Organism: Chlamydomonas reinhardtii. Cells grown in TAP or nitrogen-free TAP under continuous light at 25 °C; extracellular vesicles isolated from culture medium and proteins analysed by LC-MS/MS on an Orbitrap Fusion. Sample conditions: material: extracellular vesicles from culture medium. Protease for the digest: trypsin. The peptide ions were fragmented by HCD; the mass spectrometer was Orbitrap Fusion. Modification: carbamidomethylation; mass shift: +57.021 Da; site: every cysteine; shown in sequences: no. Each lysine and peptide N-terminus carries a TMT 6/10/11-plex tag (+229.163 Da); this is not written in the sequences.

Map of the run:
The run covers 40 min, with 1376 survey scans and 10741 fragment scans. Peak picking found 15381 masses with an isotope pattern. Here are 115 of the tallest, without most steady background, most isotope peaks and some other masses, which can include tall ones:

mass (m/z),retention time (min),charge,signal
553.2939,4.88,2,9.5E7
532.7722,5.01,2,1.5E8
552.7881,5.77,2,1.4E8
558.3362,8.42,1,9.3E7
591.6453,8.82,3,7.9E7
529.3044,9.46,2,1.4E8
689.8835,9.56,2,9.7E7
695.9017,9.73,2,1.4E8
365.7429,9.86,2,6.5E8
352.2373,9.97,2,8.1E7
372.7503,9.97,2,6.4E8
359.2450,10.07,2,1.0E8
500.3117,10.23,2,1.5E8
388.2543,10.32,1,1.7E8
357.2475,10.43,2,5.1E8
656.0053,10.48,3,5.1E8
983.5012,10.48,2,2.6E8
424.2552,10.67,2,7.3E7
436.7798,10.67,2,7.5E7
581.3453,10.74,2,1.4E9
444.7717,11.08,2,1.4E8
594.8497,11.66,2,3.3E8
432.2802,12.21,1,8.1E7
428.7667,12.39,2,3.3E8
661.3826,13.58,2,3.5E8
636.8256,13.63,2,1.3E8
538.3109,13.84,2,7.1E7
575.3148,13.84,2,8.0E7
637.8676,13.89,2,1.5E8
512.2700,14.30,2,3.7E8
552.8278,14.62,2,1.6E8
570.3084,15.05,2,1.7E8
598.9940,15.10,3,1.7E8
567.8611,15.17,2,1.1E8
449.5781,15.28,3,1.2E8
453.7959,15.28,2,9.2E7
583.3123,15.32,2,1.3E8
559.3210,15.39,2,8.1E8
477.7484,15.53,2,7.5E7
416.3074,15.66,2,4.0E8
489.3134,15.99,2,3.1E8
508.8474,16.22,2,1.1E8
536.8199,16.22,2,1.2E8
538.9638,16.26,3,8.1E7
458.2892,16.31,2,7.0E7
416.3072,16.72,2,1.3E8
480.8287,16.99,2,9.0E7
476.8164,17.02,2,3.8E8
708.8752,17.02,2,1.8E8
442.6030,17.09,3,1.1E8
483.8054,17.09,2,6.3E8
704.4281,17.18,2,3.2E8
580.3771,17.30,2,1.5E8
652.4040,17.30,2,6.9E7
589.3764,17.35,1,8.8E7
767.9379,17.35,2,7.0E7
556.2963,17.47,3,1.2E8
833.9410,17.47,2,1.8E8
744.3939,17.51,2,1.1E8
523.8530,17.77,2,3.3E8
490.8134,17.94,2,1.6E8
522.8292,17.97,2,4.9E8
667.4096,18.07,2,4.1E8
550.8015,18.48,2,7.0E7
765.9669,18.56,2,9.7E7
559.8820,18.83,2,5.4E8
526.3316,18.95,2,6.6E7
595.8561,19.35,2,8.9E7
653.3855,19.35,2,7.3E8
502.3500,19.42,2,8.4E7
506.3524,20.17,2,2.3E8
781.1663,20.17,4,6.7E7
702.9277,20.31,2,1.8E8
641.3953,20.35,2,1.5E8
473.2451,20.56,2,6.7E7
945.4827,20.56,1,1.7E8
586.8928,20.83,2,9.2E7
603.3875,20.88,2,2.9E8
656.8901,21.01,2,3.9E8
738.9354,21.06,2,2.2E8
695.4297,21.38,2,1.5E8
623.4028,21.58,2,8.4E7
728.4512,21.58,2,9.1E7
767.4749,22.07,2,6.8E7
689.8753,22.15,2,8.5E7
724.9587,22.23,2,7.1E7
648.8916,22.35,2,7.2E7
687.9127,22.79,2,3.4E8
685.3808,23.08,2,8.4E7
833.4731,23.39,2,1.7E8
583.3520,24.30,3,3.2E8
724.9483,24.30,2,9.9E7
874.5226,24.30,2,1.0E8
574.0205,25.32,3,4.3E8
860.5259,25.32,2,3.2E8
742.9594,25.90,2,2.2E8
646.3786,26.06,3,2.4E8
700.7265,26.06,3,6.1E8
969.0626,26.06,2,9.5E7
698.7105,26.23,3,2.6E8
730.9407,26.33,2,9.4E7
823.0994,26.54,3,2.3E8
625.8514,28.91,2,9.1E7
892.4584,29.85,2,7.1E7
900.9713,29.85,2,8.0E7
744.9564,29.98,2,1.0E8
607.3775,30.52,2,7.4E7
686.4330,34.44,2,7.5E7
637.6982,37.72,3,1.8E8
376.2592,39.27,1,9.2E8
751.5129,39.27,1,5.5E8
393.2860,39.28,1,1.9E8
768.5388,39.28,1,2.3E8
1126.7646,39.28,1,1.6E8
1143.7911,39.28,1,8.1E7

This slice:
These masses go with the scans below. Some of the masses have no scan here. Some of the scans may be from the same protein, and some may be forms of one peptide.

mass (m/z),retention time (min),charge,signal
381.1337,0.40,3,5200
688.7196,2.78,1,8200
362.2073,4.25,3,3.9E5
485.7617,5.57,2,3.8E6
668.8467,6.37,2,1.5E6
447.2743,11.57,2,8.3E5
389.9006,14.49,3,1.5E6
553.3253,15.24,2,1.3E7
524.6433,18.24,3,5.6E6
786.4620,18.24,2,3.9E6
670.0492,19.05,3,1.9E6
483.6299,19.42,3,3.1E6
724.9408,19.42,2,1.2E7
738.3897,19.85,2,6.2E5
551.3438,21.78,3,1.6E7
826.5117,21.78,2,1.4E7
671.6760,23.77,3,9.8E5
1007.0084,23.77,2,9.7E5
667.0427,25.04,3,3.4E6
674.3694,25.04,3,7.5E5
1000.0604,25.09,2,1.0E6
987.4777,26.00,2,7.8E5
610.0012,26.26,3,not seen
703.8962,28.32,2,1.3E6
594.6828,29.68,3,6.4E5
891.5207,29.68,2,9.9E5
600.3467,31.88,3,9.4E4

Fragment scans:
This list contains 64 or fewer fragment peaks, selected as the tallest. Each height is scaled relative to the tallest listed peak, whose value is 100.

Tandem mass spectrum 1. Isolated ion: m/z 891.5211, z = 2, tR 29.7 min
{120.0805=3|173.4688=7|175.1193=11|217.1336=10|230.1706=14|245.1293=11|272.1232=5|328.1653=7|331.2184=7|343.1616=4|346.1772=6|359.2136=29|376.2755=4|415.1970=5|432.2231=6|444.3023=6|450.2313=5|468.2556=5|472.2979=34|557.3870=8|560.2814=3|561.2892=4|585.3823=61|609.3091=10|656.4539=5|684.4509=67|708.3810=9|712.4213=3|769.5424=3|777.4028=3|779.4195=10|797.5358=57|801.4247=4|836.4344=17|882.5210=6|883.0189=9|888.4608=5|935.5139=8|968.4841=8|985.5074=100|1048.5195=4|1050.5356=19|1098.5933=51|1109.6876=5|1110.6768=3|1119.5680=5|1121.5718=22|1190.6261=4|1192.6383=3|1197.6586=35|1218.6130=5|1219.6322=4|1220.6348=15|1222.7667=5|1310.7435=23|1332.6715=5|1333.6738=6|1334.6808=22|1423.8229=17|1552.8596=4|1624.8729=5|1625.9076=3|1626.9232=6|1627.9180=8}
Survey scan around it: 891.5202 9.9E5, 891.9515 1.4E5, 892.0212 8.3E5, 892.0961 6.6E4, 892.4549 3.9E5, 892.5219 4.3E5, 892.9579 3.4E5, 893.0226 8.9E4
Ion assignments:
- 175.12: y1 +R
- 432.22: y3 +QE
- 560.28: y4 +Q
- 801.42: y7 +GAL
- 888.46: y8 +S
- 985.51: y9 +P
- 1098.59: y10 +L
- 1197.66: y11 +V
- 1310.74: y12 +L
- 1423.82: y13 +L
- 712.42: y13 2+
- 359.21: b1 +E
- 472.30: b2 +L
- 585.38: b3 +L
- 684.45: b4 +V
- 797.54: b5 +L
- 1109.69: b9
- 1222.77: b10 +L
- 415.20: y3-NH3
- 968.48: y9-NH3
- 331.22: a1
- 444.30: a2
- 557.39: a3
- 656.45: a4
- 769.54: a5
- 882.52: prec-H2O 2+
- 883.02: prec-NH3 2+
- 230.17: intact tag
Best hit: ELLVLPSGALQQER (0.99)
From: CUB domain-containing protein (CHLRE_02g094600v5, A0A2K3E1H0)

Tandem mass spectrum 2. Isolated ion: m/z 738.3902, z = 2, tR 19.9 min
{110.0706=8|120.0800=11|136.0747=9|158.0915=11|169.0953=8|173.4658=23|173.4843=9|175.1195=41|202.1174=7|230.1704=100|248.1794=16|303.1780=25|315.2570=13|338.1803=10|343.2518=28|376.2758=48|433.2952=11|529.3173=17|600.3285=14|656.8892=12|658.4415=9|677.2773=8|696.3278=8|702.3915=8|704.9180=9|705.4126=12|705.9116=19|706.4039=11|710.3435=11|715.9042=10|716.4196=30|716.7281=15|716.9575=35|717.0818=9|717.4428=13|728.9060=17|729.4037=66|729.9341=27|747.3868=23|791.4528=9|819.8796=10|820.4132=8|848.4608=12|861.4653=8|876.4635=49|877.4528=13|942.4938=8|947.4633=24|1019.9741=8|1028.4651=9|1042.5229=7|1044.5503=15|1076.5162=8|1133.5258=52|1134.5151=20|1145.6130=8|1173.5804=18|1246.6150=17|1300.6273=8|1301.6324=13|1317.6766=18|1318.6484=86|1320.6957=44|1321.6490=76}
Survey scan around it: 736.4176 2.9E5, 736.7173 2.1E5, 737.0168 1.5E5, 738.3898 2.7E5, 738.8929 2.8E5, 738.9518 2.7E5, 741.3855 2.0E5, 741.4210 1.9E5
Ion assignments:
- 175.12: y1 +R
- 303.18: y3 +AG
- 747.39: y7
- 947.46: y9 +AE
- 1076.52: y10 +E
- 1133.53: y11 +G
- 343.25: b1 +L
- 529.32: b3 +GE
- 729.40: b5 +AE
- 876.46: b6 +F
- 1044.55: b8 +PA
- 1173.58: b9 +E
- 1301.63: b11 +AG
- 158.09: y1-NH3
- 315.26: a1
- 1145.61: a9
- 120.08: immonium F
- 230.17: intact tag
Best hit: LGEAEFPAEAGR (0.99)
From: GST C-terminal domain-containing protein (CHLRE_14g611517v5, A0A2K3CX98)

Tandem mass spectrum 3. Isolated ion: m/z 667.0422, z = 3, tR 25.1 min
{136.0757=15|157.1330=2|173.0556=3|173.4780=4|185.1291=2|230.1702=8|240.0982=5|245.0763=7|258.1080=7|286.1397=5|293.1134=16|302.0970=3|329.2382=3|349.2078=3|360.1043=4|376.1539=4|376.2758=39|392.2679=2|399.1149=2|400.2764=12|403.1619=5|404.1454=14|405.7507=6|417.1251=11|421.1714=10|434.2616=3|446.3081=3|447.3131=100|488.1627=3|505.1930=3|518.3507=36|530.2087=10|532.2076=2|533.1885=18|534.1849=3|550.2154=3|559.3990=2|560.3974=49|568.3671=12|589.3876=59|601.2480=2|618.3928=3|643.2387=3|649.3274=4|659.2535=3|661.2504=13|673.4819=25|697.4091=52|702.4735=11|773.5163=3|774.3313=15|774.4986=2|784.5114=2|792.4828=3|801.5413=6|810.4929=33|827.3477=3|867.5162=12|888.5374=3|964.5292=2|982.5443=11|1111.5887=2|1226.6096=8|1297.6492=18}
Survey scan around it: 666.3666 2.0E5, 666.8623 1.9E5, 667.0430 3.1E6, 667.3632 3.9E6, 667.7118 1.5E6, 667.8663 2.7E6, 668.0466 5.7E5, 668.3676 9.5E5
Ion assignments:
- 376.28: y1 +K
- 447.31: y2 +A
- 518.35: y3 +A
- 589.39: y4 +A
- 702.47: y5 +I
- 773.52: y6 +A
- 888.54: y7 +D
- 329.24: b1 +V
- 400.28: b2 +A
- 568.37: b4 +PA
- 697.41: b5 +E
- 810.49: b6 +L
- 867.52: b7 +G
- 982.54: b8 +D
- 1111.59: b9 +E
- 1226.61: b10 +D
- 1297.65: b11 +A
- 792.48: b6-H2O
- 964.53: b8-H2O
- 157.13: internal-AI-CO
- 173.06: internal-GD
- 185.13: internal-AI
- 245.08: internal-DE
- 286.14: internal-LGD
- 302.10: internal-GDE
- 360.10: internal-DED
- 417.13: internal-GDED
- 230.17: intact tag
Best hit: VAPAELGDEDAIAAAK (0.99)
From: CUB domain-containing protein (CHLRE_02g094600v5, A0A2K3E1H0)

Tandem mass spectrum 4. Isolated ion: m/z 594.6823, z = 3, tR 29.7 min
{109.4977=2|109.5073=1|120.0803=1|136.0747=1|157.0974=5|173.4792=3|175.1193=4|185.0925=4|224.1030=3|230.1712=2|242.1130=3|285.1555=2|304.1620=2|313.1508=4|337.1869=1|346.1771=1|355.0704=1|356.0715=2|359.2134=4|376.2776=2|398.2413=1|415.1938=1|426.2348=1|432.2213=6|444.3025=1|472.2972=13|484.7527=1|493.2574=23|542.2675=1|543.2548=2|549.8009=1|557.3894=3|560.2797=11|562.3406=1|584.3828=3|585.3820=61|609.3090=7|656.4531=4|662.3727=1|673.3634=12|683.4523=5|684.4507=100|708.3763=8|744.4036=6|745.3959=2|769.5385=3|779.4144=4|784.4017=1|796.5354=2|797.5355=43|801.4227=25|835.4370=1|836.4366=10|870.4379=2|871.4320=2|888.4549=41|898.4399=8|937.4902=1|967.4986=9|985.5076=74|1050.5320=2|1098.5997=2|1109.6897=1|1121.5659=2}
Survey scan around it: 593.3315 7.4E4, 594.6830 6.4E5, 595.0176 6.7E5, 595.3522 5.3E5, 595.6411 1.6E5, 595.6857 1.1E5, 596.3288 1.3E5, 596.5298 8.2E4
The same neutral mass as scan 1, in a different charge state and at about the same time. Shared peaks include that scan's b5, y1, y3, y4, y7, y8, y9 and y10.
Ion assignments:
- 175.12: y1 +R
- 304.16: y2 +E
- 432.22: y3 +Q
- 560.28: y4 +Q
- 673.36: y5 +L
- 337.19: y5 2+
- 744.40: y6 +A
- 801.42: y7 +G
- 888.45: y8 +S
- 985.51: y9 +P
- 493.26: y9 2+
- 1098.60: y10 +L
- 549.80: y10 2+
- 359.21: b1 +E
- 472.30: b2 +L
- 585.38: b3 +L
- 684.45: b4 +V
- 797.54: b5 +L
- 415.19: y3-NH3
- 542.27: y4-H2O
- 543.25: y4-NH3
- 784.40: y7-NH3
- 870.44: y8-H2O
- 871.43: y8-NH3
- 967.50: y9-H2O
- 444.30: a2
- 557.39: a3
- 656.45: a4
- 769.54: a5
- 157.10: internal-PS-CO
- 185.09: internal-PS
- 224.10: internal-PSG-H2O
- 242.11: internal-PSG
- 313.15: internal-PSGA
- 426.23: internal-PSGAL
- 230.17: intact tag
Best hit: ELLVLPSGALQQER (0.99)
From: CUB domain-containing protein (CHLRE_02g094600v5, A0A2K3E1H0)

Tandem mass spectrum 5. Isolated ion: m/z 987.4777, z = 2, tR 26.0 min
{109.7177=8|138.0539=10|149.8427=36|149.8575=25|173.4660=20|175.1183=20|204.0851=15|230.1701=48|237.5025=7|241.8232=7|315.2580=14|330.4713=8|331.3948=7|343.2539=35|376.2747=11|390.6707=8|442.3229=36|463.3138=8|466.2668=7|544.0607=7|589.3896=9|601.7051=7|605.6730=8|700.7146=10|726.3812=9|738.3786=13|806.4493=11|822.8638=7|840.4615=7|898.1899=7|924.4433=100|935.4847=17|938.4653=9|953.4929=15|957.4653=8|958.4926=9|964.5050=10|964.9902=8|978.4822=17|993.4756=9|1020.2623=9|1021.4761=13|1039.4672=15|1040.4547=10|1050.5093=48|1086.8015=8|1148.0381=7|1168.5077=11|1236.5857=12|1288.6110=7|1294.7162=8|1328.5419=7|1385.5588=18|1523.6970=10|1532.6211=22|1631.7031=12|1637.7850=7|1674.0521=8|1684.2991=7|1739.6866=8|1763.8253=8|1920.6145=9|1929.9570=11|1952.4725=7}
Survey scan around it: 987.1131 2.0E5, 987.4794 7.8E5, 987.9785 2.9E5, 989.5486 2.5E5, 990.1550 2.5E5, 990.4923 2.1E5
Ion assignments:
- 175.12: y1 +R
- 738.38: y6
- 924.44: y8 +GE
- 1039.47: y9 +N[Deamidated]
- 1168.51: y10 +E
- 1328.54: y11 +C
- 1385.56: y12 +G
- 1532.62: y13 +F
- 1631.70: y14 +V
- 343.25: b1 +L
- 442.32: b2 +V
- 589.39: b3 +F
- 806.45: b5 +GC
- 935.48: b6 +E
- 1050.51: b7 +N[Deamidated]
- 1236.59: b9 +GE
- 1523.70: b12 +TGE
- 315.26: a1
- 978.48: prec-H2O 2+
- 230.17: intact tag
Best hit: LVFGCEN[Deamidated]GETGEIYR (0.99)
From: Peptidase A1 domain-containing protein (CHLRE_01g051950v5, A0A2K3E854)

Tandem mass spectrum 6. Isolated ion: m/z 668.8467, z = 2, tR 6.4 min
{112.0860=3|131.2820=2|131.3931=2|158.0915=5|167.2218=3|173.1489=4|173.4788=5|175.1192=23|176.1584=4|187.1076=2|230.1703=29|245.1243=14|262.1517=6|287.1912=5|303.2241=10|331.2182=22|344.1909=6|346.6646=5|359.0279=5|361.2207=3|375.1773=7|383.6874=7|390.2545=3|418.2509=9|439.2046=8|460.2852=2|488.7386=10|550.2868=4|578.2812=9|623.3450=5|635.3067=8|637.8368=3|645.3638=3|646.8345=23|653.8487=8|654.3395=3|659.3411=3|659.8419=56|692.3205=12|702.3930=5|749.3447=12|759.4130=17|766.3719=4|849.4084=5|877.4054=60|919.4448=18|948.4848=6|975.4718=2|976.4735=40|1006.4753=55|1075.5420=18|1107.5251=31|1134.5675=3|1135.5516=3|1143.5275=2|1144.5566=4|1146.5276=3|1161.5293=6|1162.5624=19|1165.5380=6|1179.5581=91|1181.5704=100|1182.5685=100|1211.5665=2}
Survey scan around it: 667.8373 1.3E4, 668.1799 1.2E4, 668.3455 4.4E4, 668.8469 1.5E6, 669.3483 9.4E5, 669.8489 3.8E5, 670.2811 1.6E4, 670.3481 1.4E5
Ion assignments:
- 175.12: y1 +R
- 262.15: y2 +S
- 361.22: y3 +V
- 460.29: y4 +V
- 645.36: y6 +GQ
- 702.39: y7 +G
- 759.41: y8 +G
- 919.44: y9 +C
- 1006.48: y10 +S
- 331.22: b1 +T
- 418.25: b2 +S
- 578.28: b3 +C
- 635.31: b4 +G
- 692.32: b5 +G
- 749.34: b6 +G
- 877.41: b7 +Q
- 976.47: b8 +V
- 1075.54: b9 +V
- 158.09: y1-NH3
- 245.12: y2-NH3
- 344.19: y3-NH3
- 1144.56: b10-H2O
- 303.22: a1
- 390.25: a2
- 550.29: a3
- 849.41: a7
- 948.48: a8
- 659.84: prec-H2O 2+
- 187.11: internal-VS
- 112.09: immonium R-NH3
- 230.17: intact tag
Best hit: TSCGGGQVVSR (0.99)
From: CUB domain-containing protein (CHLRE_02g094600v5, A0A2K3E1H0)

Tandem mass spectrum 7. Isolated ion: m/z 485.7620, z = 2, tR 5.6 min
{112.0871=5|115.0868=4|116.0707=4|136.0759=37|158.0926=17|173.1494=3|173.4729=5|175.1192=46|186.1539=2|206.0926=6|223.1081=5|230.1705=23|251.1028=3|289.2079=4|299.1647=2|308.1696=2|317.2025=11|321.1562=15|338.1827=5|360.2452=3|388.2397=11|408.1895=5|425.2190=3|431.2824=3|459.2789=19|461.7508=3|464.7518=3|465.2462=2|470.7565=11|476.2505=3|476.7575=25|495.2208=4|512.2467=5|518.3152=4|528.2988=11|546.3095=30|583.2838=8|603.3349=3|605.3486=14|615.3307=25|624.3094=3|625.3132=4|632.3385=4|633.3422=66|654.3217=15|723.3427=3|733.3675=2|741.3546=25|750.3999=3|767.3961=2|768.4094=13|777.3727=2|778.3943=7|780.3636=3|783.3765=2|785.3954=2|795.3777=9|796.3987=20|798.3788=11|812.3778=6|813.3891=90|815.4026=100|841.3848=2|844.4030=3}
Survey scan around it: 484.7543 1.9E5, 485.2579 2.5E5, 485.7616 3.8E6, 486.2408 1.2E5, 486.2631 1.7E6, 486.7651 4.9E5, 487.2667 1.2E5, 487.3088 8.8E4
Ion assignments:
- 175.12: y1 +R
- 338.18: y2 +Y
- 425.22: y3 +S
- 512.25: y4 +S
- 583.28: y5 +A
- 654.32: y6 +A
- 317.20: b1 +S
- 388.24: b2 +A
- 459.28: b3 +A
- 546.31: b4 +S
- 633.34: b5 +S
- 796.40: b6 +Y
- 158.09: y1-NH3
- 321.16: y2-NH3
- 408.19: y3-NH3
- 495.22: y4-NH3
- 528.30: b4-H2O
- 615.33: b5-H2O
- 778.39: b6-H2O
- 289.21: a1
- 360.25: a2
- 431.28: a3
- 518.32: a4
- 605.35: a5
- 768.41: a6
- 476.76: prec-H2O 2+
- 223.11: internal-SY-CO
- 251.10: internal-SY
- 112.09: immonium R-NH3
- 136.08: immonium Y
- 230.17: intact tag
Best hit: SAASSYR (0.99)
From: CUB domain-containing protein (CHLRE_02g094600v5, A0A2K3E1H0)

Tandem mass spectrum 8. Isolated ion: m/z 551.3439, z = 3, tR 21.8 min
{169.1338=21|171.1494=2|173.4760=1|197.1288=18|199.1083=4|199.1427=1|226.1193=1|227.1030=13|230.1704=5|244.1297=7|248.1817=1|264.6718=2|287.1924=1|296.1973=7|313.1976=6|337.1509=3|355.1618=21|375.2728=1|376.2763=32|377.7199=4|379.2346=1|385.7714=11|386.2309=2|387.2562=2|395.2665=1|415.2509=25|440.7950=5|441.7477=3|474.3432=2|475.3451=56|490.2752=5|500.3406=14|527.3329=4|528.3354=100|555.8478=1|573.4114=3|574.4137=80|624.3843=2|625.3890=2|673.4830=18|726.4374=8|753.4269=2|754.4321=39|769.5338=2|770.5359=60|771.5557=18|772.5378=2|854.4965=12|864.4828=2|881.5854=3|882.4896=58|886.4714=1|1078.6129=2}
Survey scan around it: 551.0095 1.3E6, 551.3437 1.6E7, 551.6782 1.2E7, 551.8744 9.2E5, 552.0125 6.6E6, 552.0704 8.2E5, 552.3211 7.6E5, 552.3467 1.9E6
Ion assignments:
- 376.28: y1 +K
- 475.35: y2 +V
- 574.41: y3 +V
- 673.48: y4 +V
- 770.54: y5 +P
- 385.77: y5 2+
- 287.19: b1 +G
- 415.25: b2 +Q
- 528.34: b3 +L
- 625.39: b4 +P
- 754.43: b5 +E
- 882.49: b6 +Q
- 1078.61: b8 +PV
- 864.48: b6-H2O
- 387.26: a2
- 500.34: a3
- 726.44: a5
- 854.50: a6
- 169.13: internal-PV-CO
- 171.15: internal-VV-CO
- 197.13: internal-PV
- 199.11: internal-PE-CO
- 199.14: internal-VV
- 226.12: internal-QP
- 227.10: internal-PE
- 296.20: internal-PVV
- 337.15: internal-PEQ-H2O
- 355.16: internal-PEQ
- 395.27: internal-PVVV
- 230.17: intact tag
Best hit: GQLPEQPVVVK (0.99)
From: Large ribosomal subunit protein uL15/eL18 domain-containing protein (CHLRE_02g115200v5, A8I2T0)

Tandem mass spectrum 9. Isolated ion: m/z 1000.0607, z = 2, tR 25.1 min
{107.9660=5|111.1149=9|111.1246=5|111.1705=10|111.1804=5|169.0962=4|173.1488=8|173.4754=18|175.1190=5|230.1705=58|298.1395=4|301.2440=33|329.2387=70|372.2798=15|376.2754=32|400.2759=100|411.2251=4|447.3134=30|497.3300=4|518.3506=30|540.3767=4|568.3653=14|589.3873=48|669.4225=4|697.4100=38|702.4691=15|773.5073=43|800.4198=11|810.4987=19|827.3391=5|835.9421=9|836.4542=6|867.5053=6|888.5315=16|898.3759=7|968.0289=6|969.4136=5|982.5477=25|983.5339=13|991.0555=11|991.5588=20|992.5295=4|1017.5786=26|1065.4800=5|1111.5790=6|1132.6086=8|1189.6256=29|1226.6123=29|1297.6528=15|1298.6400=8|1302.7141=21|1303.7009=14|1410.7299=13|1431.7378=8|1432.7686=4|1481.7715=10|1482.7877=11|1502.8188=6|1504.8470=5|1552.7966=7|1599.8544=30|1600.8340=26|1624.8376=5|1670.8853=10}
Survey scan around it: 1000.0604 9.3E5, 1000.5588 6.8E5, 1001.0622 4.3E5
Same neutral mass as scan 3, at another charge and at about the same time. Shared peaks include that scan's b11, y1, y2, y3, y4, y5, y6 and y7.
Ion assignments:
- 376.28: y1 +K
- 447.31: y2 +A
- 518.35: y3 +A
- 589.39: y4 +A
- 702.47: y5 +I
- 773.51: y6 +A
- 888.53: y7 +D
- 1017.58: y8 +E
- 1132.61: y9 +D
- 1189.63: y10 +G
- 1302.71: y11 +L
- 1431.74: y12 +E
- 1599.85: y14 +PA
- 800.42: y14 2+
- 1670.89: y15 +A
- 835.94: y15 2+
- 329.24: b1 +V
- 400.28: b2 +A
- 497.33: b3 +P
- 568.37: b4 +A
- 697.41: b5 +E
- 810.50: b6 +L
- 867.51: b7 +G
- 982.55: b8 +D
- 1111.58: b9 +E
- 1226.61: b10 +D
- 1297.65: b11 +A
- 1410.73: b12 +I
- 1481.77: b13 +A
- 1552.80: b14 +A
- 301.24: a1
- 372.28: a2
- 991.06: prec-H2O 2+
- 991.56: prec-NH3 2+
- 169.10: internal-AP
- 298.14: internal-PAE
- 411.23: internal-PAEL
- 230.17: intact tag
Best hit: VAPAELGDEDAIAAAK (0.99)
From: CUB domain-containing protein (CHLRE_02g094600v5, A0A2K3E1H0)

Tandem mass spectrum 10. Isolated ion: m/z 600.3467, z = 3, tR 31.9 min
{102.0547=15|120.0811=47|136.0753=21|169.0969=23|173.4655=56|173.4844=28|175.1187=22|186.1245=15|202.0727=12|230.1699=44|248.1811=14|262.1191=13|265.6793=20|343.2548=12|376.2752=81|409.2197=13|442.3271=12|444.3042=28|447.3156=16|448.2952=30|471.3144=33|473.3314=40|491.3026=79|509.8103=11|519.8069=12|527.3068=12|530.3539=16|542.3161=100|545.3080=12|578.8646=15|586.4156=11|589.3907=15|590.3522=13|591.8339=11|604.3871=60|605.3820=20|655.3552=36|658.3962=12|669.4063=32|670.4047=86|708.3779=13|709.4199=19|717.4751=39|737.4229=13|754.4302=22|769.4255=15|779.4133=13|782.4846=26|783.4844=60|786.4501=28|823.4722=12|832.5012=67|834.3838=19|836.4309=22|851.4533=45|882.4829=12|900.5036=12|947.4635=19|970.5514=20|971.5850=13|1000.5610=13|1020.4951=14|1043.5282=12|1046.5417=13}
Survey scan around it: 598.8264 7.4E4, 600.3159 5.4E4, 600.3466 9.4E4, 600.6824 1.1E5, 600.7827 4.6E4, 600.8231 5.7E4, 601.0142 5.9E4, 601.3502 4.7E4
Ion assignments:
- 175.12: y1 +R
- 545.31: y4 +IQE
- 658.40: y5 +L
- 786.45: y6 +Q
- 1000.56: y8 +TL
- 471.31: b2 +QL
- 670.40: b4 +AQ
- 900.50: b6 +ET
- 769.43: y6-NH3
- 882.48: b6-H2O
- 102.05: immonium E
- 230.17: intact tag
Best hit: QLAQETLQLIQER (0.85) / anything else (0.15)
From: Uncharacterized protein (CHLRE_17g709350v5, A8IR64)

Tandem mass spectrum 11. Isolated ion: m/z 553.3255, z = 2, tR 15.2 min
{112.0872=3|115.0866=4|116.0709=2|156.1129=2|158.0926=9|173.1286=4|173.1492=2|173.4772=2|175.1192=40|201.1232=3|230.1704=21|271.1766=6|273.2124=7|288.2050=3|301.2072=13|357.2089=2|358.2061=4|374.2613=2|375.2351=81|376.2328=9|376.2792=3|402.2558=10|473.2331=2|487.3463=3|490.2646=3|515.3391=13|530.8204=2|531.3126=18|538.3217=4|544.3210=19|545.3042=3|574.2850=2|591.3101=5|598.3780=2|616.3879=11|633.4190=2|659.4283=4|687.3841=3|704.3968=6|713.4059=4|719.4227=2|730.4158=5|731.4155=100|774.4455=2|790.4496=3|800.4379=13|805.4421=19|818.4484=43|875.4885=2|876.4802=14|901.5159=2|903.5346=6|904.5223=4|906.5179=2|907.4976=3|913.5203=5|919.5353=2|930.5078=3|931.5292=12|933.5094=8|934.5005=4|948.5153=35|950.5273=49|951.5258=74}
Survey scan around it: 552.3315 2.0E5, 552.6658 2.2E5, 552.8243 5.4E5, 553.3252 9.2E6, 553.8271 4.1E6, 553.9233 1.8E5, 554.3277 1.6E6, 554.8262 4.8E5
Ion assignments:
- 175.12: y1 +R
- 288.21: y2 +L
- 375.24: y3 +S
- 490.26: y4 +D
- 591.31: y5 +T
- 704.40: y6 +L
- 805.44: y7 +T
- 301.21: b1 +A
- 402.26: b2 +T
- 515.34: b3 +L
- 616.39: b4 +T
- 731.42: b5 +D
- 818.45: b6 +S
- 931.53: b7 +L
- 158.09: y1-NH3
- 271.18: y2-NH3
- 358.21: y3-NH3
- 473.23: y4-NH3
- 574.29: y5-NH3
- 598.38: b4-H2O
- 713.41: b5-H2O
- 800.44: b6-H2O
- 913.52: b7-H2O
- 273.21: a1
- 374.26: a2
- 487.35: a3
- 790.45: a6
- 903.53: a7
- 544.32: prec-H2O 2+
- 173.13: internal-SL-CO
- 201.12: internal-SL
- 112.09: immonium R-NH3
- 230.17: intact tag
Best hit: ATLTDSLR (0.99)
From: CUB domain-containing protein (CHLRE_02g094600v5, A0A2K3E1H0)

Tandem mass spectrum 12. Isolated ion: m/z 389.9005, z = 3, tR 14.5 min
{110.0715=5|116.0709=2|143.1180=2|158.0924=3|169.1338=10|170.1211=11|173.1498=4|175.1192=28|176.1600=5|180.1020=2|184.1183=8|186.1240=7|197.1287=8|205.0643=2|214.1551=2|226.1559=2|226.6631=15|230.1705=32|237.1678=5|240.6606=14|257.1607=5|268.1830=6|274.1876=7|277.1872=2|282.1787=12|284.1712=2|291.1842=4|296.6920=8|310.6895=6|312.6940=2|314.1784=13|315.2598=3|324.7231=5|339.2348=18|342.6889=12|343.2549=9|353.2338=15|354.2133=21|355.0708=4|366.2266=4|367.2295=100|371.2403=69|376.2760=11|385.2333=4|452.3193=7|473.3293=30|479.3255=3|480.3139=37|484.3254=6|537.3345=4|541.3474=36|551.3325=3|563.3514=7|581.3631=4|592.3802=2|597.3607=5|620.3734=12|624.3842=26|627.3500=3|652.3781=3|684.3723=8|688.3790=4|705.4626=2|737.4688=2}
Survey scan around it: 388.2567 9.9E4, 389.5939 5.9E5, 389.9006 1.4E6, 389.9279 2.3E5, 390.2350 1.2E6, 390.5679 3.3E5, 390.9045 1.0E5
Ion assignments:
- 175.12: y1 +R
- 274.19: y2 +V
- 371.24: y3 +P
- 186.12: y3 2+
- 484.33: y4 +L
- 541.35: y5 +G
- 688.38: y6 +M[Oxidation]
- 367.23: b1 +H
- 184.12: b1 2+
- 480.31: b2 +I
- 240.66: b2 2+
- 627.35: b3 +M[Oxidation]
- 314.18: b3 2+
- 684.37: b4 +G
- 342.69: b4 2+
- 158.09: y1-NH3
- 257.16: y2-NH3
- 354.21: y3-NH3
- 624.38: y6-CH4SO
- 737.47: y7-CH4SO
- 563.35: b3-CH4SO
- 620.37: b4-CH4SO
- 339.23: a1
- 452.32: a2
- 169.13: internal-PV-CO
- 197.13: internal-PV
- 205.06: internal-M[Oxidation]G
- 110.07: immonium H
- 230.17: intact tag
Best hit: HIM[Oxidation]GLPVR (0.99)
From: Uncharacterized protein (CHLRE_12g493950v5, A8JDP6)

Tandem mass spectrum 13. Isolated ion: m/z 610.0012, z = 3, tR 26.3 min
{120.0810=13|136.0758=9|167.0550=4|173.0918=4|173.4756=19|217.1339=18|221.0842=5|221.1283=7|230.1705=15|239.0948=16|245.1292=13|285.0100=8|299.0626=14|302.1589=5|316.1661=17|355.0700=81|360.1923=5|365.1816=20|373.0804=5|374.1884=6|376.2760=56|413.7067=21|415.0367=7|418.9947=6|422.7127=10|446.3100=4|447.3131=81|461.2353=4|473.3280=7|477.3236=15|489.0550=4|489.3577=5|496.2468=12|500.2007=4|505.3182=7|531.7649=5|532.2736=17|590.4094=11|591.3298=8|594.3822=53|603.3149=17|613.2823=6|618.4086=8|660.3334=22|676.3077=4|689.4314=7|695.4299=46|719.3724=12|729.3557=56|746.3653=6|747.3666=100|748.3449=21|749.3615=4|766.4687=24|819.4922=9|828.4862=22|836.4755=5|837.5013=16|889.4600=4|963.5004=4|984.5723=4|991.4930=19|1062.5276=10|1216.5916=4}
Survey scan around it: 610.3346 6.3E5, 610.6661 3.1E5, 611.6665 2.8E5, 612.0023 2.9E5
Ion assignments:
- 376.28: y1 +K
- 447.31: y2 +A
- 594.38: y3 +F
- 695.43: y4 +T
- 766.47: y5 +A
- 837.50: y6 +A
- 984.57: y7 +F
- 461.24: b2 +CA
- 532.27: b3 +A
- 603.31: b4 +A
- 660.33: b5 +G
- 747.37: b6 +S
- 991.49: b8 +PF
- 1062.53: b9 +A
- 819.49: y6-H2O
- 729.36: b6-H2O
- 1216.59: b11-H2O
- 719.37: a6
- 173.09: internal-AT
- 217.13: internal-PF-CO
- 245.13: internal-PF
- 316.17: internal-PFA
- 120.08: immonium F
- 230.17: intact tag
Best hit: CAAAGSPFAATFAK (0.99)
From: CUB domain-containing protein (CHLRE_02g094600v5, A0A2K3E1H0)

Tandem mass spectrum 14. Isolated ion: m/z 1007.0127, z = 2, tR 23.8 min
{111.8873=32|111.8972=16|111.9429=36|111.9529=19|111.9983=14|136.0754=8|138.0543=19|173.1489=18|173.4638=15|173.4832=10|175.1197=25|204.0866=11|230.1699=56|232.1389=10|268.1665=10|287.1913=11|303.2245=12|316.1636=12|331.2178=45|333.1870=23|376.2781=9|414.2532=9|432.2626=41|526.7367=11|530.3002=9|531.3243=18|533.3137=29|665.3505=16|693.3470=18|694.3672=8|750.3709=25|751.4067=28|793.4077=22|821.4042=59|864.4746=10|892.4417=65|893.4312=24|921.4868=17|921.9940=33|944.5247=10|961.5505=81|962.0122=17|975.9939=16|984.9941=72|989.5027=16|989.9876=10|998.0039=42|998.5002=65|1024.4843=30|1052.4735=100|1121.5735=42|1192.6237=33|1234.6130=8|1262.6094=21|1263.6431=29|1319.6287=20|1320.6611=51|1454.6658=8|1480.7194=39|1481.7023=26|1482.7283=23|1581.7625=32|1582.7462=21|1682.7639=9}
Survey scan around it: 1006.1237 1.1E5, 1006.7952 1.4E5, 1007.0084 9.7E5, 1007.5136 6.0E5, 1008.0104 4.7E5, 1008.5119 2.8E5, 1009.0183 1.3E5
Ion assignments:
- 175.12: y1 +R
- 232.14: y2 +G
- 333.19: y3 +T
- 531.32: y5 +VV
- 751.41: y7 +GY
- 961.55: y9 +PL
- 1121.57: y10 +C
- 1192.62: y11 +A
- 1263.64: y12 +A
- 1320.66: y13 +G
- 1480.72: y14 +C
- 331.22: b1 +T
- 432.26: b2 +T
- 533.31: b3 +T
- 693.35: b4 +C
- 750.37: b5 +G
- 821.40: b6 +A
- 892.44: b7 +A
- 1052.47: b8 +C
- 1262.61: b10 +PL
- 1319.63: b11 +G
- 1581.76: b13 +YV
- 316.16: y3-NH3
- 944.52: y9-NH3
- 414.25: b2-H2O
- 303.22: a1
- 665.35: a4
- 793.41: a6
- 1234.61: a10
- 998.00: prec-H2O 2+
- 998.50: prec-NH3 2+
- 268.17: internal-PLG
- 530.30: internal-PLGYV
- 136.08: immonium Y
- 230.17: intact tag
Best hit: TTTCGAACPLGYVVTGR (0.99)
From: CUB domain-containing protein (CHLRE_02g094600v5, A0A2K3E1H0)

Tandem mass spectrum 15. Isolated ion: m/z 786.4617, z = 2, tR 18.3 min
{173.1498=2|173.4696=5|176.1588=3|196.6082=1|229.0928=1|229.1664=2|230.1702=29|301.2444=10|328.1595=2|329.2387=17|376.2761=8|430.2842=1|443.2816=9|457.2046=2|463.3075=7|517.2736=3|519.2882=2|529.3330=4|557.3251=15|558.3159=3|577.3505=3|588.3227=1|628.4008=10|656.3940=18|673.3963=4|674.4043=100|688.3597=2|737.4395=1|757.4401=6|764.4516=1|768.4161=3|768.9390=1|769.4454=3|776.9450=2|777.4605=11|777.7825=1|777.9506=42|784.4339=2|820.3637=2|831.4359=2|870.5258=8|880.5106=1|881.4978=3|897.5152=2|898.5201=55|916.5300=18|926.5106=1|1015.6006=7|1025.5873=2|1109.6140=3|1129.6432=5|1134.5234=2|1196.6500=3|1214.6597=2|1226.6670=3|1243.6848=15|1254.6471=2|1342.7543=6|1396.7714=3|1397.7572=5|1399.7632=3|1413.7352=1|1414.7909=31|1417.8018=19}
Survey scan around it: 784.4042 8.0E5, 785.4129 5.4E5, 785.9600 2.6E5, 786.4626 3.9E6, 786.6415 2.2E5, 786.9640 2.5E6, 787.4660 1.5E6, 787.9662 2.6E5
Ion assignments:
- 376.28: y1 +K
- 463.31: y2 +S
- 577.35: y3 +N
- 674.40: y4 +P
- 916.53: y6 +EI
- 1015.60: y7 +V
- 1129.64: y8 +N
- 1243.68: y9 +N
- 329.24: b1 +V
- 443.28: b2 +N
- 557.33: b3 +N
- 656.39: b4 +V
- 898.52: b6 +EI
- 1109.61: b8 +PN
- 1196.65: b9 +S
- 1226.67: y9-NH3
- 768.42: b5-NH3
- 880.51: b6-H2O
- 881.50: b6-NH3
- 301.24: a1
- 529.33: a3
- 628.40: a4
- 870.53: a6
- 777.46: prec-H2O 2+
- 777.95: prec-NH3 2+
- 229.09: internal-NN
- 328.16: internal-NNV
- 457.20: internal-NNVE
- 230.17: intact tag
Best hit: VNNVEIPNSK (0.99)
From: Uncharacterized protein (CHLRE_12g493950v5, A8JDP6)

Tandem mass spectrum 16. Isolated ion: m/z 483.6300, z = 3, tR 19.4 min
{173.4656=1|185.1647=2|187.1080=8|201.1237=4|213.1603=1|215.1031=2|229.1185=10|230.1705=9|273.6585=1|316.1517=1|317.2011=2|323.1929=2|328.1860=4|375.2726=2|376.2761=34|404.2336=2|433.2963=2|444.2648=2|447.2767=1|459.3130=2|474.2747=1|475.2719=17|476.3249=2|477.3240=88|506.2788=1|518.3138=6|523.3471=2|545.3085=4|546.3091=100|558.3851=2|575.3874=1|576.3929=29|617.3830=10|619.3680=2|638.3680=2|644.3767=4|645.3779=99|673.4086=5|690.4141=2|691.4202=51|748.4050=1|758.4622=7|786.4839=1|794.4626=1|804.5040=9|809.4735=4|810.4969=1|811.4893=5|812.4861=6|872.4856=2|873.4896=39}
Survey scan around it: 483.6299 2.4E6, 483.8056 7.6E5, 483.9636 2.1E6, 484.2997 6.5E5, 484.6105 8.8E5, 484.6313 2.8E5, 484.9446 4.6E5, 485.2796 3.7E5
Ion assignments:
- 376.28: y1 +K
- 477.32: y2 +T
- 576.39: y3 +V
- 691.42: y4 +D
- 804.50: y5 +I
- 317.20: b1 +S
- 404.23: b2 +S
- 475.27: b3 +A
- 546.31: b4 +A
- 645.38: b5 +V
- 758.46: b6 +I
- 873.49: b7 +D
- 459.31: y2-H2O
- 558.39: y3-H2O
- 673.41: y4-H2O
- 447.28: a3
- 518.31: a4
- 617.38: a5
- 185.16: internal-VI-CO
- 187.11: internal-DV-CO
- 201.12: internal-VT
- 213.16: internal-VI
- 215.10: internal-DV
- 229.12: internal-ID
- 316.15: internal-DVT
- 328.19: internal-VID
- 230.17: intact tag
Best hit: SSAAVIDVTK (0.99)
From: Large ribosomal subunit protein uL15/eL18 domain-containing protein (CHLRE_02g115200v5, A8I2T0)

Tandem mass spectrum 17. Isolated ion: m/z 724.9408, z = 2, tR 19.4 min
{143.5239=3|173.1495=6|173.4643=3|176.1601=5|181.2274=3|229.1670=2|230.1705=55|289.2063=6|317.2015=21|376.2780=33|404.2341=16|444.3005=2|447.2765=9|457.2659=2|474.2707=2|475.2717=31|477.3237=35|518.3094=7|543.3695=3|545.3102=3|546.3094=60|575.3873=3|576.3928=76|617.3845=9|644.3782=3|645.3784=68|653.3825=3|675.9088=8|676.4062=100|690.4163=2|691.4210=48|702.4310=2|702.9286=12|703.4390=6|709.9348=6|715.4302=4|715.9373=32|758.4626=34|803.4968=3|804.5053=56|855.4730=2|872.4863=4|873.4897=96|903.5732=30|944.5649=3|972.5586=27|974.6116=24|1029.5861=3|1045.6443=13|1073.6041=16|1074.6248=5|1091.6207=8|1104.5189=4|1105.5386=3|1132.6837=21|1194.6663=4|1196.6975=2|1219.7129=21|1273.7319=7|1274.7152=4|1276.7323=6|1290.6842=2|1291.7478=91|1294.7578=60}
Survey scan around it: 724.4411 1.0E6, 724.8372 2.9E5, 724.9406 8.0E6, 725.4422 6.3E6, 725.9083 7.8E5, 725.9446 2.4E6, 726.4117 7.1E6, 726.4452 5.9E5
The same neutral mass as scan 16, at another charge and at about the same time. Recurring here: that scan's b5, b6, b7, y1, y2, y3, y4 and y5.
Ion assignments:
- 376.28: y1 +K
- 477.32: y2 +T
- 576.39: y3 +V
- 691.42: y4 +D
- 804.51: y5 +I
- 903.57: y6 +V
- 974.61: y7 +A
- 1045.64: y8 +A
- 1132.68: y9 +S
- 317.20: b1 +S
- 404.23: b2 +S
- 475.27: b3 +A
- 546.31: b4 +A
- 645.38: b5 +V
- 758.46: b6 +I
- 873.49: b7 +D
- 972.56: b8 +V
- 1073.60: b9 +T
- 457.27: b3-H2O
- 855.47: b7-H2O
- 289.21: a1
- 447.28: a3
- 617.38: a5
- 944.56: a8
- 715.94: prec-H2O 2+
- 230.17: intact tag
Best hit: SSAAVIDVTK (0.99)
From: Large ribosomal subunit protein uL15/eL18 domain-containing protein (CHLRE_02g115200v5, A8I2T0)

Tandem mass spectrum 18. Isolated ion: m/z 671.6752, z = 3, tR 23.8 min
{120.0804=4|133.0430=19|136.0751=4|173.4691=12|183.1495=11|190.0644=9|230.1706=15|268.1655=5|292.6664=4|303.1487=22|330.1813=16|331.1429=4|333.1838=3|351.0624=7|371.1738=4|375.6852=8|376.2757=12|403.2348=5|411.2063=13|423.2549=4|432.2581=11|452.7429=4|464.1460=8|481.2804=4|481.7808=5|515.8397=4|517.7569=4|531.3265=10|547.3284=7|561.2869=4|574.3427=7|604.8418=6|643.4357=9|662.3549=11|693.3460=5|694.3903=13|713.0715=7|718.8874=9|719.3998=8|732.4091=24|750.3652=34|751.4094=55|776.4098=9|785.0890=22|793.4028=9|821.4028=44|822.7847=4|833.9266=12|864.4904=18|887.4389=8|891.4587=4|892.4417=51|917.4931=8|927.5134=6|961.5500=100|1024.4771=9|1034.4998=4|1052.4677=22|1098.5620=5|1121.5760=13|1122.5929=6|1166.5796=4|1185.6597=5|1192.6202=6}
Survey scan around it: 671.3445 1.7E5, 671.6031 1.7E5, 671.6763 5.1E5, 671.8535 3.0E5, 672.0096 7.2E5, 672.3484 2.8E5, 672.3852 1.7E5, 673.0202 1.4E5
The same neutral mass as scan 14, in a different charge state and at about the same time. The peaks in common include scan 14's b7, b8, y3, y5, y7, y9, y10 and y11.
Ion assignments:
- 333.18: y3 +TGR
- 531.33: y5 +VV
- 694.39: y6 +Y
- 751.41: y7 +G
- 864.49: y8 +L
- 961.55: y9 +P
- 481.28: y9 2+
- 1121.58: y10 +C
- 561.29: y10 2+
- 1192.62: y11 +A
- 432.26: b2 +TT
- 693.35: b4 +TC
- 750.37: b5 +G
- 821.40: b6 +A
- 892.44: b7 +A
- 1052.47: b8 +C
- 793.40: a6
- 1024.48: a8
- 268.17: internal-PLG
- 371.17: internal-CPL
- 133.04: immonium C(cam)
- 136.08: immonium Y
- 230.17: intact tag
Best hit: TTTCGAACPLGYVVTGR (0.99)
From: CUB domain-containing protein (CHLRE_02g094600v5, A0A2K3E1H0)

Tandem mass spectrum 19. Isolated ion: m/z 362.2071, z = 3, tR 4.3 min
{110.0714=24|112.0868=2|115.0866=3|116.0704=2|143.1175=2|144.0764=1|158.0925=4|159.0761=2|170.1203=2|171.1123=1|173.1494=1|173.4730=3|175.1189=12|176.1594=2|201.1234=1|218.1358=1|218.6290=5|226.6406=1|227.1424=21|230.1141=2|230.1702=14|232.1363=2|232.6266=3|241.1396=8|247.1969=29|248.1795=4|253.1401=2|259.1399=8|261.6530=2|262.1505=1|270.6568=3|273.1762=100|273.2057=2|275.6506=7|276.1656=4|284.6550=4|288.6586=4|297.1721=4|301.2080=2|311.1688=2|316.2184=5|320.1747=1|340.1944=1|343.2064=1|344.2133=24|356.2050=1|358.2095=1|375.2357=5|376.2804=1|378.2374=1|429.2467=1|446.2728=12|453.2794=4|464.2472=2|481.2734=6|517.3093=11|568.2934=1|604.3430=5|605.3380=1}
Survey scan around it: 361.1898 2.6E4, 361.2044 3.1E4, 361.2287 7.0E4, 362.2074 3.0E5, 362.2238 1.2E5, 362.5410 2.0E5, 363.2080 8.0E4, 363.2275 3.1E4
Ion assignments:
- 175.12: y1 +R
- 276.17: y2 +T
- 375.24: y3 +V
- 446.27: y4 +A
- 517.31: y5 +A
- 604.34: y6 +S
- 344.21: b1 +N
- 481.27: b2 +H
- 241.14: b2 2+
- 284.66: b3 2+ +S
- 320.17: b4 2+ +A
- 158.09: y1-NH3
- 259.14: y2-NH3
- 358.21: y3-NH3
- 429.25: y4-NH3
- 464.25: b2-NH3
- 232.14: b2-H2O 2+
- 232.63: b2-NH3 2+
- 275.65: b3-H2O 2+
- 311.17: b4-H2O 2+
- 316.22: a1
- 453.28: a2
- 356.21: prec-H2O 3+
- 143.12: internal-AV-CO
- 159.08: internal-SA
- 171.11: internal-AV
- 201.12: internal-VT
- 230.11: internal-SAA
- 110.07: immonium H
- 112.09: immonium R-NH3
- 230.17: intact tag
Best hit: NHSAAVTR (0.99)
From: Regulator of chromosome condensation (CHLRE_17g742200v5, A8JEA7)

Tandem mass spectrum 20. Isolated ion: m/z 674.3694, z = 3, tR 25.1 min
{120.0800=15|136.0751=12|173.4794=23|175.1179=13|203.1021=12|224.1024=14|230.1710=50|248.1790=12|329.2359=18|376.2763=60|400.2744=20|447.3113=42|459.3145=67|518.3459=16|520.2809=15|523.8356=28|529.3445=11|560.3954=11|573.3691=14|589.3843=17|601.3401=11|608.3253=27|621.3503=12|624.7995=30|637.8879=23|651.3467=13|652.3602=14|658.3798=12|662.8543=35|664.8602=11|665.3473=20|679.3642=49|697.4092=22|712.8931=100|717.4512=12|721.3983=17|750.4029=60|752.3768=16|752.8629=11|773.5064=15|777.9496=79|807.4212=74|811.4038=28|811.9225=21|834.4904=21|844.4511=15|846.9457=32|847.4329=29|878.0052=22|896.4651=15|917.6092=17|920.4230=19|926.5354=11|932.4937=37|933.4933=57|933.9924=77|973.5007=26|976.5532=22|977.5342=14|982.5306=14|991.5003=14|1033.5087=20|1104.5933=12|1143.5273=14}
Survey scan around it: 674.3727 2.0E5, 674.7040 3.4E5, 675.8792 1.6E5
Against scan 9, the neutral mass is about 21.98 Da heavier. The peaks in common include scan 9's b2, b5, b8, y1, y2, y3, y4 and y6. Moved by the same mass, divided by the ion's charge: scan 9's y14 2+ to 811.40, y15 2+ to 846.95.
Ion assignments:
- 376.28: y1 +K
- 447.31: y2 +A
- 518.35: y3 +A
- 589.38: y4 +A
- 773.51: y6 +AI
- 520.28: y8 2+ +ED[Cation:Na]
- 662.85: y11 2+ +LGD
- 811.40: y14 2+ +PAE
- 846.95: y15 2+ +A
- 329.24: b1 +V
- 400.27: b2 +A
- 697.41: b5 +PAE
- 982.53: b8 +LGD
- 230.17: intact tag
Best hit: VAPAELGDEDAIAAAK and a sodium ion in place of a proton (+21.982 Da), position not fixed by the fragments (0.90)
From: CUB domain-containing protein (CHLRE_02g094600v5, A0A2K3E1H0)

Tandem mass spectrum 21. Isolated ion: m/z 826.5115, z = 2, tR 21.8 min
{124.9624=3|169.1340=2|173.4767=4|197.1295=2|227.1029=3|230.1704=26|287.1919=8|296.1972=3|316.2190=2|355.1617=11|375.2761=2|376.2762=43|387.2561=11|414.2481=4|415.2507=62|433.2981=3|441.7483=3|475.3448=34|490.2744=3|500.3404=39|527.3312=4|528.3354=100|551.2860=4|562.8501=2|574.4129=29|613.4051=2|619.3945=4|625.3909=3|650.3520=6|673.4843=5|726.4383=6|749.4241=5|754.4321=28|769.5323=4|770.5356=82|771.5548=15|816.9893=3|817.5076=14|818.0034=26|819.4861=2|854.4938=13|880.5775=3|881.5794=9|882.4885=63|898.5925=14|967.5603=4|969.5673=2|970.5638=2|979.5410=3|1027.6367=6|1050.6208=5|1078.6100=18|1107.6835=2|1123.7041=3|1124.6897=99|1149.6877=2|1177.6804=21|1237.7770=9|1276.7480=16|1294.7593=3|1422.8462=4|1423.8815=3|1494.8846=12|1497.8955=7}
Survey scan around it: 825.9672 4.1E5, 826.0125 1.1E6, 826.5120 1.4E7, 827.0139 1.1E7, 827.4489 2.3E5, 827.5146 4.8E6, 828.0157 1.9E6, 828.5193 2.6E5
Same neutral mass as scan 8, at another charge and at about the same time. Shared peaks include that scan's b5, b6, b8, y1, y2, y3, y4 and y5.
Ion assignments:
- 376.28: y1 +K
- 475.34: y2 +V
- 574.41: y3 +V
- 673.48: y4 +V
- 770.54: y5 +P
- 898.59: y6 +Q
- 1027.64: y7 +E
- 1124.69: y8 +P
- 562.85: y8 2+
- 1237.78: y9 +L
- 619.39: y9 2+
- 287.19: b1 +G
- 415.25: b2 +Q
- 528.34: b3 +L
- 625.39: b4 +P
- 754.43: b5 +E
- 882.49: b6 +Q
- 979.54: b7 +P
- 1078.61: b8 +V
- 1177.68: b9 +V
- 1276.75: b10 +V
- 387.26: a2
- 500.34: a3
- 726.44: a5
- 854.49: a6
- 1050.62: a8
- 1149.69: a9
- 817.51: prec-H2O 2+
- 818.00: prec-NH3 2+
- 169.13: internal-PV-CO
- 197.13: internal-PV
- 227.10: internal-PE
- 296.20: internal-PVV
- 355.16: internal-PEQ
- 551.29: internal-PEQPV
- 650.35: internal-PEQPVV
- 230.17: intact tag
Best hit: GQLPEQPVVVK (0.99)
From: Large ribosomal subunit protein uL15/eL18 domain-containing protein (CHLRE_02g115200v5, A8I2T0)

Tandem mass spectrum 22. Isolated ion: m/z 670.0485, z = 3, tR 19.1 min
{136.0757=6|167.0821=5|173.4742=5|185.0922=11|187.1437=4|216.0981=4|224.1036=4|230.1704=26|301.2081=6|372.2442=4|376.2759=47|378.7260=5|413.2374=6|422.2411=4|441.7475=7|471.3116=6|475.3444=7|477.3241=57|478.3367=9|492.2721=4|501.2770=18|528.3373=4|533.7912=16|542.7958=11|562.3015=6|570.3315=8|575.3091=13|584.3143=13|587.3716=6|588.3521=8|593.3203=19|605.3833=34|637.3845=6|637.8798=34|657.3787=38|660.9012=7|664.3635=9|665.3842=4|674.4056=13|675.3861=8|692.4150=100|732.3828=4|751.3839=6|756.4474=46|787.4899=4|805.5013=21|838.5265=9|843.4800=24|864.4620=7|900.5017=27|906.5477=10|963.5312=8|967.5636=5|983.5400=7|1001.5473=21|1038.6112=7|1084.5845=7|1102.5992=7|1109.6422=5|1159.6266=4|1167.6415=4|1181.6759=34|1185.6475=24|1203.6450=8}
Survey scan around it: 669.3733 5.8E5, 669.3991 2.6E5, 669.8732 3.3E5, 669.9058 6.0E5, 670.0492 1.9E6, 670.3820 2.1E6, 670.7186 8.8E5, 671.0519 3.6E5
Ion assignments:
- 376.28: y1 +K
- 477.32: y2 +T
- 605.38: y3 +Q
- 692.42: y4 +S
- 805.50: y5 +L
- 906.55: y6 +T
- 471.31: b2 +LQ
- 528.34: b3 +G
- 657.38: b4 +E
- 756.45: b5 +V
- 843.48: b6 +S
- 900.50: b7 +G
- 1001.55: b8 +T
- 1102.60: b9 +T
- 1203.65: b10 +T
- 587.37: y3-H2O
- 588.35: y3-NH3
- 674.41: y4-H2O
- 675.39: y4-NH3
- 787.49: y5-H2O
- 983.54: b8-H2O
- 1084.58: b9-H2O
- 216.10: internal-SQ
- 230.17: intact tag
Best hit: LQGEVSGTTTLSQTK (0.99)
From: CUB domain-containing protein (CHLRE_02g094600v5, A0A2K3E1H0)

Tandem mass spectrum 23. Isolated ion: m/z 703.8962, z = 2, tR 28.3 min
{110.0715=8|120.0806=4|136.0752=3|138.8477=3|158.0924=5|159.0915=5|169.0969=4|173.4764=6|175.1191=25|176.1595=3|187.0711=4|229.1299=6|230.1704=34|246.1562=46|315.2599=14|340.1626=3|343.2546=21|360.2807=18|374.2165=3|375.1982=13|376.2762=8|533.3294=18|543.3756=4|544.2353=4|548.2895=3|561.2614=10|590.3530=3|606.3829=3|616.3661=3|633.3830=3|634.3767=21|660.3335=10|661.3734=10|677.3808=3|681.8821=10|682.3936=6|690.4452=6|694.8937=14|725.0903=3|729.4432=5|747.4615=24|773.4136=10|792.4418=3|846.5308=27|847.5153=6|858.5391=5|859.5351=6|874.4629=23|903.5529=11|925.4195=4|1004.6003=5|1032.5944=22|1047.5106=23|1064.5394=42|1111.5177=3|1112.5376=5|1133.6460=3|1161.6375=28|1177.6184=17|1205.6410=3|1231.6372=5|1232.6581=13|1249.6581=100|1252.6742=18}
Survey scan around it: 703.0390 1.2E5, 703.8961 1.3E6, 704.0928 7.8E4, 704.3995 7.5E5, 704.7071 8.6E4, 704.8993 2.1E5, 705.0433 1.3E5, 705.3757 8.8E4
Ion assignments:
- 175.12: y1 +R
- 246.16: y2 +A
- 375.20: y3 +E
- 561.26: y5 +GE
- 660.33: y6 +V
- 773.41: y7 +L
- 874.46: y8 +T
- 1064.54: y9 +W[Trp->Kynurenin]
- 343.25: b1 +L
- 533.33: b2 +W[Trp->Kynurenin]
- 634.38: b3 +T
- 747.46: b4 +L
- 846.53: b5 +V
- 903.55: b6 +G
- 1032.59: b7 +E
- 1161.64: b8 +E
- 158.09: y1-NH3
- 229.13: y2-NH3
- 544.24: y5-NH3
- 1047.51: y9-NH3
- 616.37: b3-H2O
- 729.44: b4-H2O
- 315.26: a1
- 606.38: a3
- 1004.60: a7
- 1133.65: a8
- 694.89: prec-H2O 2+
- 187.07: internal-GE
- 159.09: immonium W
- 230.17: intact tag
Best hit: LW[Trp->Kynurenin]TLVGEEAR (0.90)
From: Large ribosomal subunit protein uL15/eL18 domain-containing protein (CHLRE_02g115200v5, A8I2T0)

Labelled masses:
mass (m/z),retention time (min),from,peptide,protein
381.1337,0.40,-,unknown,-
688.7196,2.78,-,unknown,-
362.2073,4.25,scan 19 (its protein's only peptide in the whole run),NHSAAVTR,Regulator of chromosome condensation (A8JEA7) (rests on one peptide)
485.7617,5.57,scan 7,SAASSYR,CUB domain-containing protein (A0A2K3E1H0)
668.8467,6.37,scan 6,TSCGGGQVVSR,CUB domain-containing protein (A0A2K3E1H0)
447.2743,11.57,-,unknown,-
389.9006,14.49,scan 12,HIM[Oxidation]GLPVR,Uncharacterized protein (A8JDP6)
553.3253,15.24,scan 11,ATLTDSLR,CUB domain-containing protein (A0A2K3E1H0)
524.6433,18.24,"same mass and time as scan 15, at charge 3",VNNVEIPNSK,Uncharacterized protein (A8JDP6)
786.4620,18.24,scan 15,VNNVEIPNSK,Uncharacterized protein (A8JDP6)
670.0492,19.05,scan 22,LQGEVSGTTTLSQTK,CUB domain-containing protein (A0A2K3E1H0)
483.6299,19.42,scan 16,SSAAVIDVTK,Large ribosomal subunit protein uL15/eL18 domain-containing protein (A8I2T0)
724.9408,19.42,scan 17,SSAAVIDVTK,Large ribosomal subunit protein uL15/eL18 domain-containing protein (A8I2T0)
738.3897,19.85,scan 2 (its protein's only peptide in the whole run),LGEAEFPAEAGR,GST C-terminal domain-containing protein (A0A2K3CX98) (rests on one peptide)
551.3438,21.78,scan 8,GQLPEQPVVVK,Large ribosomal subunit protein uL15/eL18 domain-containing protein (A8I2T0)
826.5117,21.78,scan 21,GQLPEQPVVVK,Large ribosomal subunit protein uL15/eL18 domain-containing protein (A8I2T0)
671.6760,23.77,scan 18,TTTCGAACPLGYVVTGR,CUB domain-containing protein (A0A2K3E1H0)
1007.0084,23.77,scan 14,TTTCGAACPLGYVVTGR,CUB domain-containing protein (A0A2K3E1H0)
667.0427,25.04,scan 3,VAPAELGDEDAIAAAK,CUB domain-containing protein (A0A2K3E1H0)
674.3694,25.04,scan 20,"VAPAELGDEDAIAAAK, carrying a sodium ion in place of a proton (+21.982 Da) at an undetermined site",CUB domain-containing protein (A0A2K3E1H0)
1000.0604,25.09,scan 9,VAPAELGDEDAIAAAK,CUB domain-containing protein (A0A2K3E1H0)
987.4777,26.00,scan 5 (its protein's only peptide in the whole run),LVFGCEN[Deamidated]GETGEIYR,Peptidase A1 domain-containing protein (A0A2K3E854) (rests on one peptide)
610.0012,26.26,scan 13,CAAAGSPFAATFAK,CUB domain-containing protein (A0A2K3E1H0)
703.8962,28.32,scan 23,LW[Trp->Kynurenin]TLVGEEAR,Large ribosomal subunit protein uL15/eL18 domain-containing protein (A8I2T0)
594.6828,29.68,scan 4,ELLVLPSGALQQER,CUB domain-containing protein (A0A2K3E1H0)
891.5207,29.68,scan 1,ELLVLPSGALQQER,CUB domain-containing protein (A0A2K3E1H0)
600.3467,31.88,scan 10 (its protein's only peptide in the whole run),QLAQETLQLIQER,Uncharacterized protein (A8IR64) (rests on one peptide)

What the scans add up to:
- Scans 1, 3, 4, 6, 7, 9, 11, 13, 14, 18, 20 and 22: 8 peptides of CUB domain-containing protein (CHLRE_02g094600v5, A0A2K3E1H0). These scans cover residues 136-163, 211-224, 1280-1287, 1298-1311, 1587-1593, 1642-1656 and 2395-2410 of its 2627 residues.
- Scans 8, 16, 17, 21 and 23: 3 peptides of Large ribosomal subunit protein uL15/eL18 domain-containing protein (CHLRE_02g115200v5, A8I2T0). These scans cover residues 78-87, 95-104 and 114-124 of its 147 residues.
- Scans 12 and 15: 2 peptides of Uncharacterized protein (CHLRE_12g493950v5, A8JDP6). These scans cover residues 45-54 and 131-138 of its 164 residues.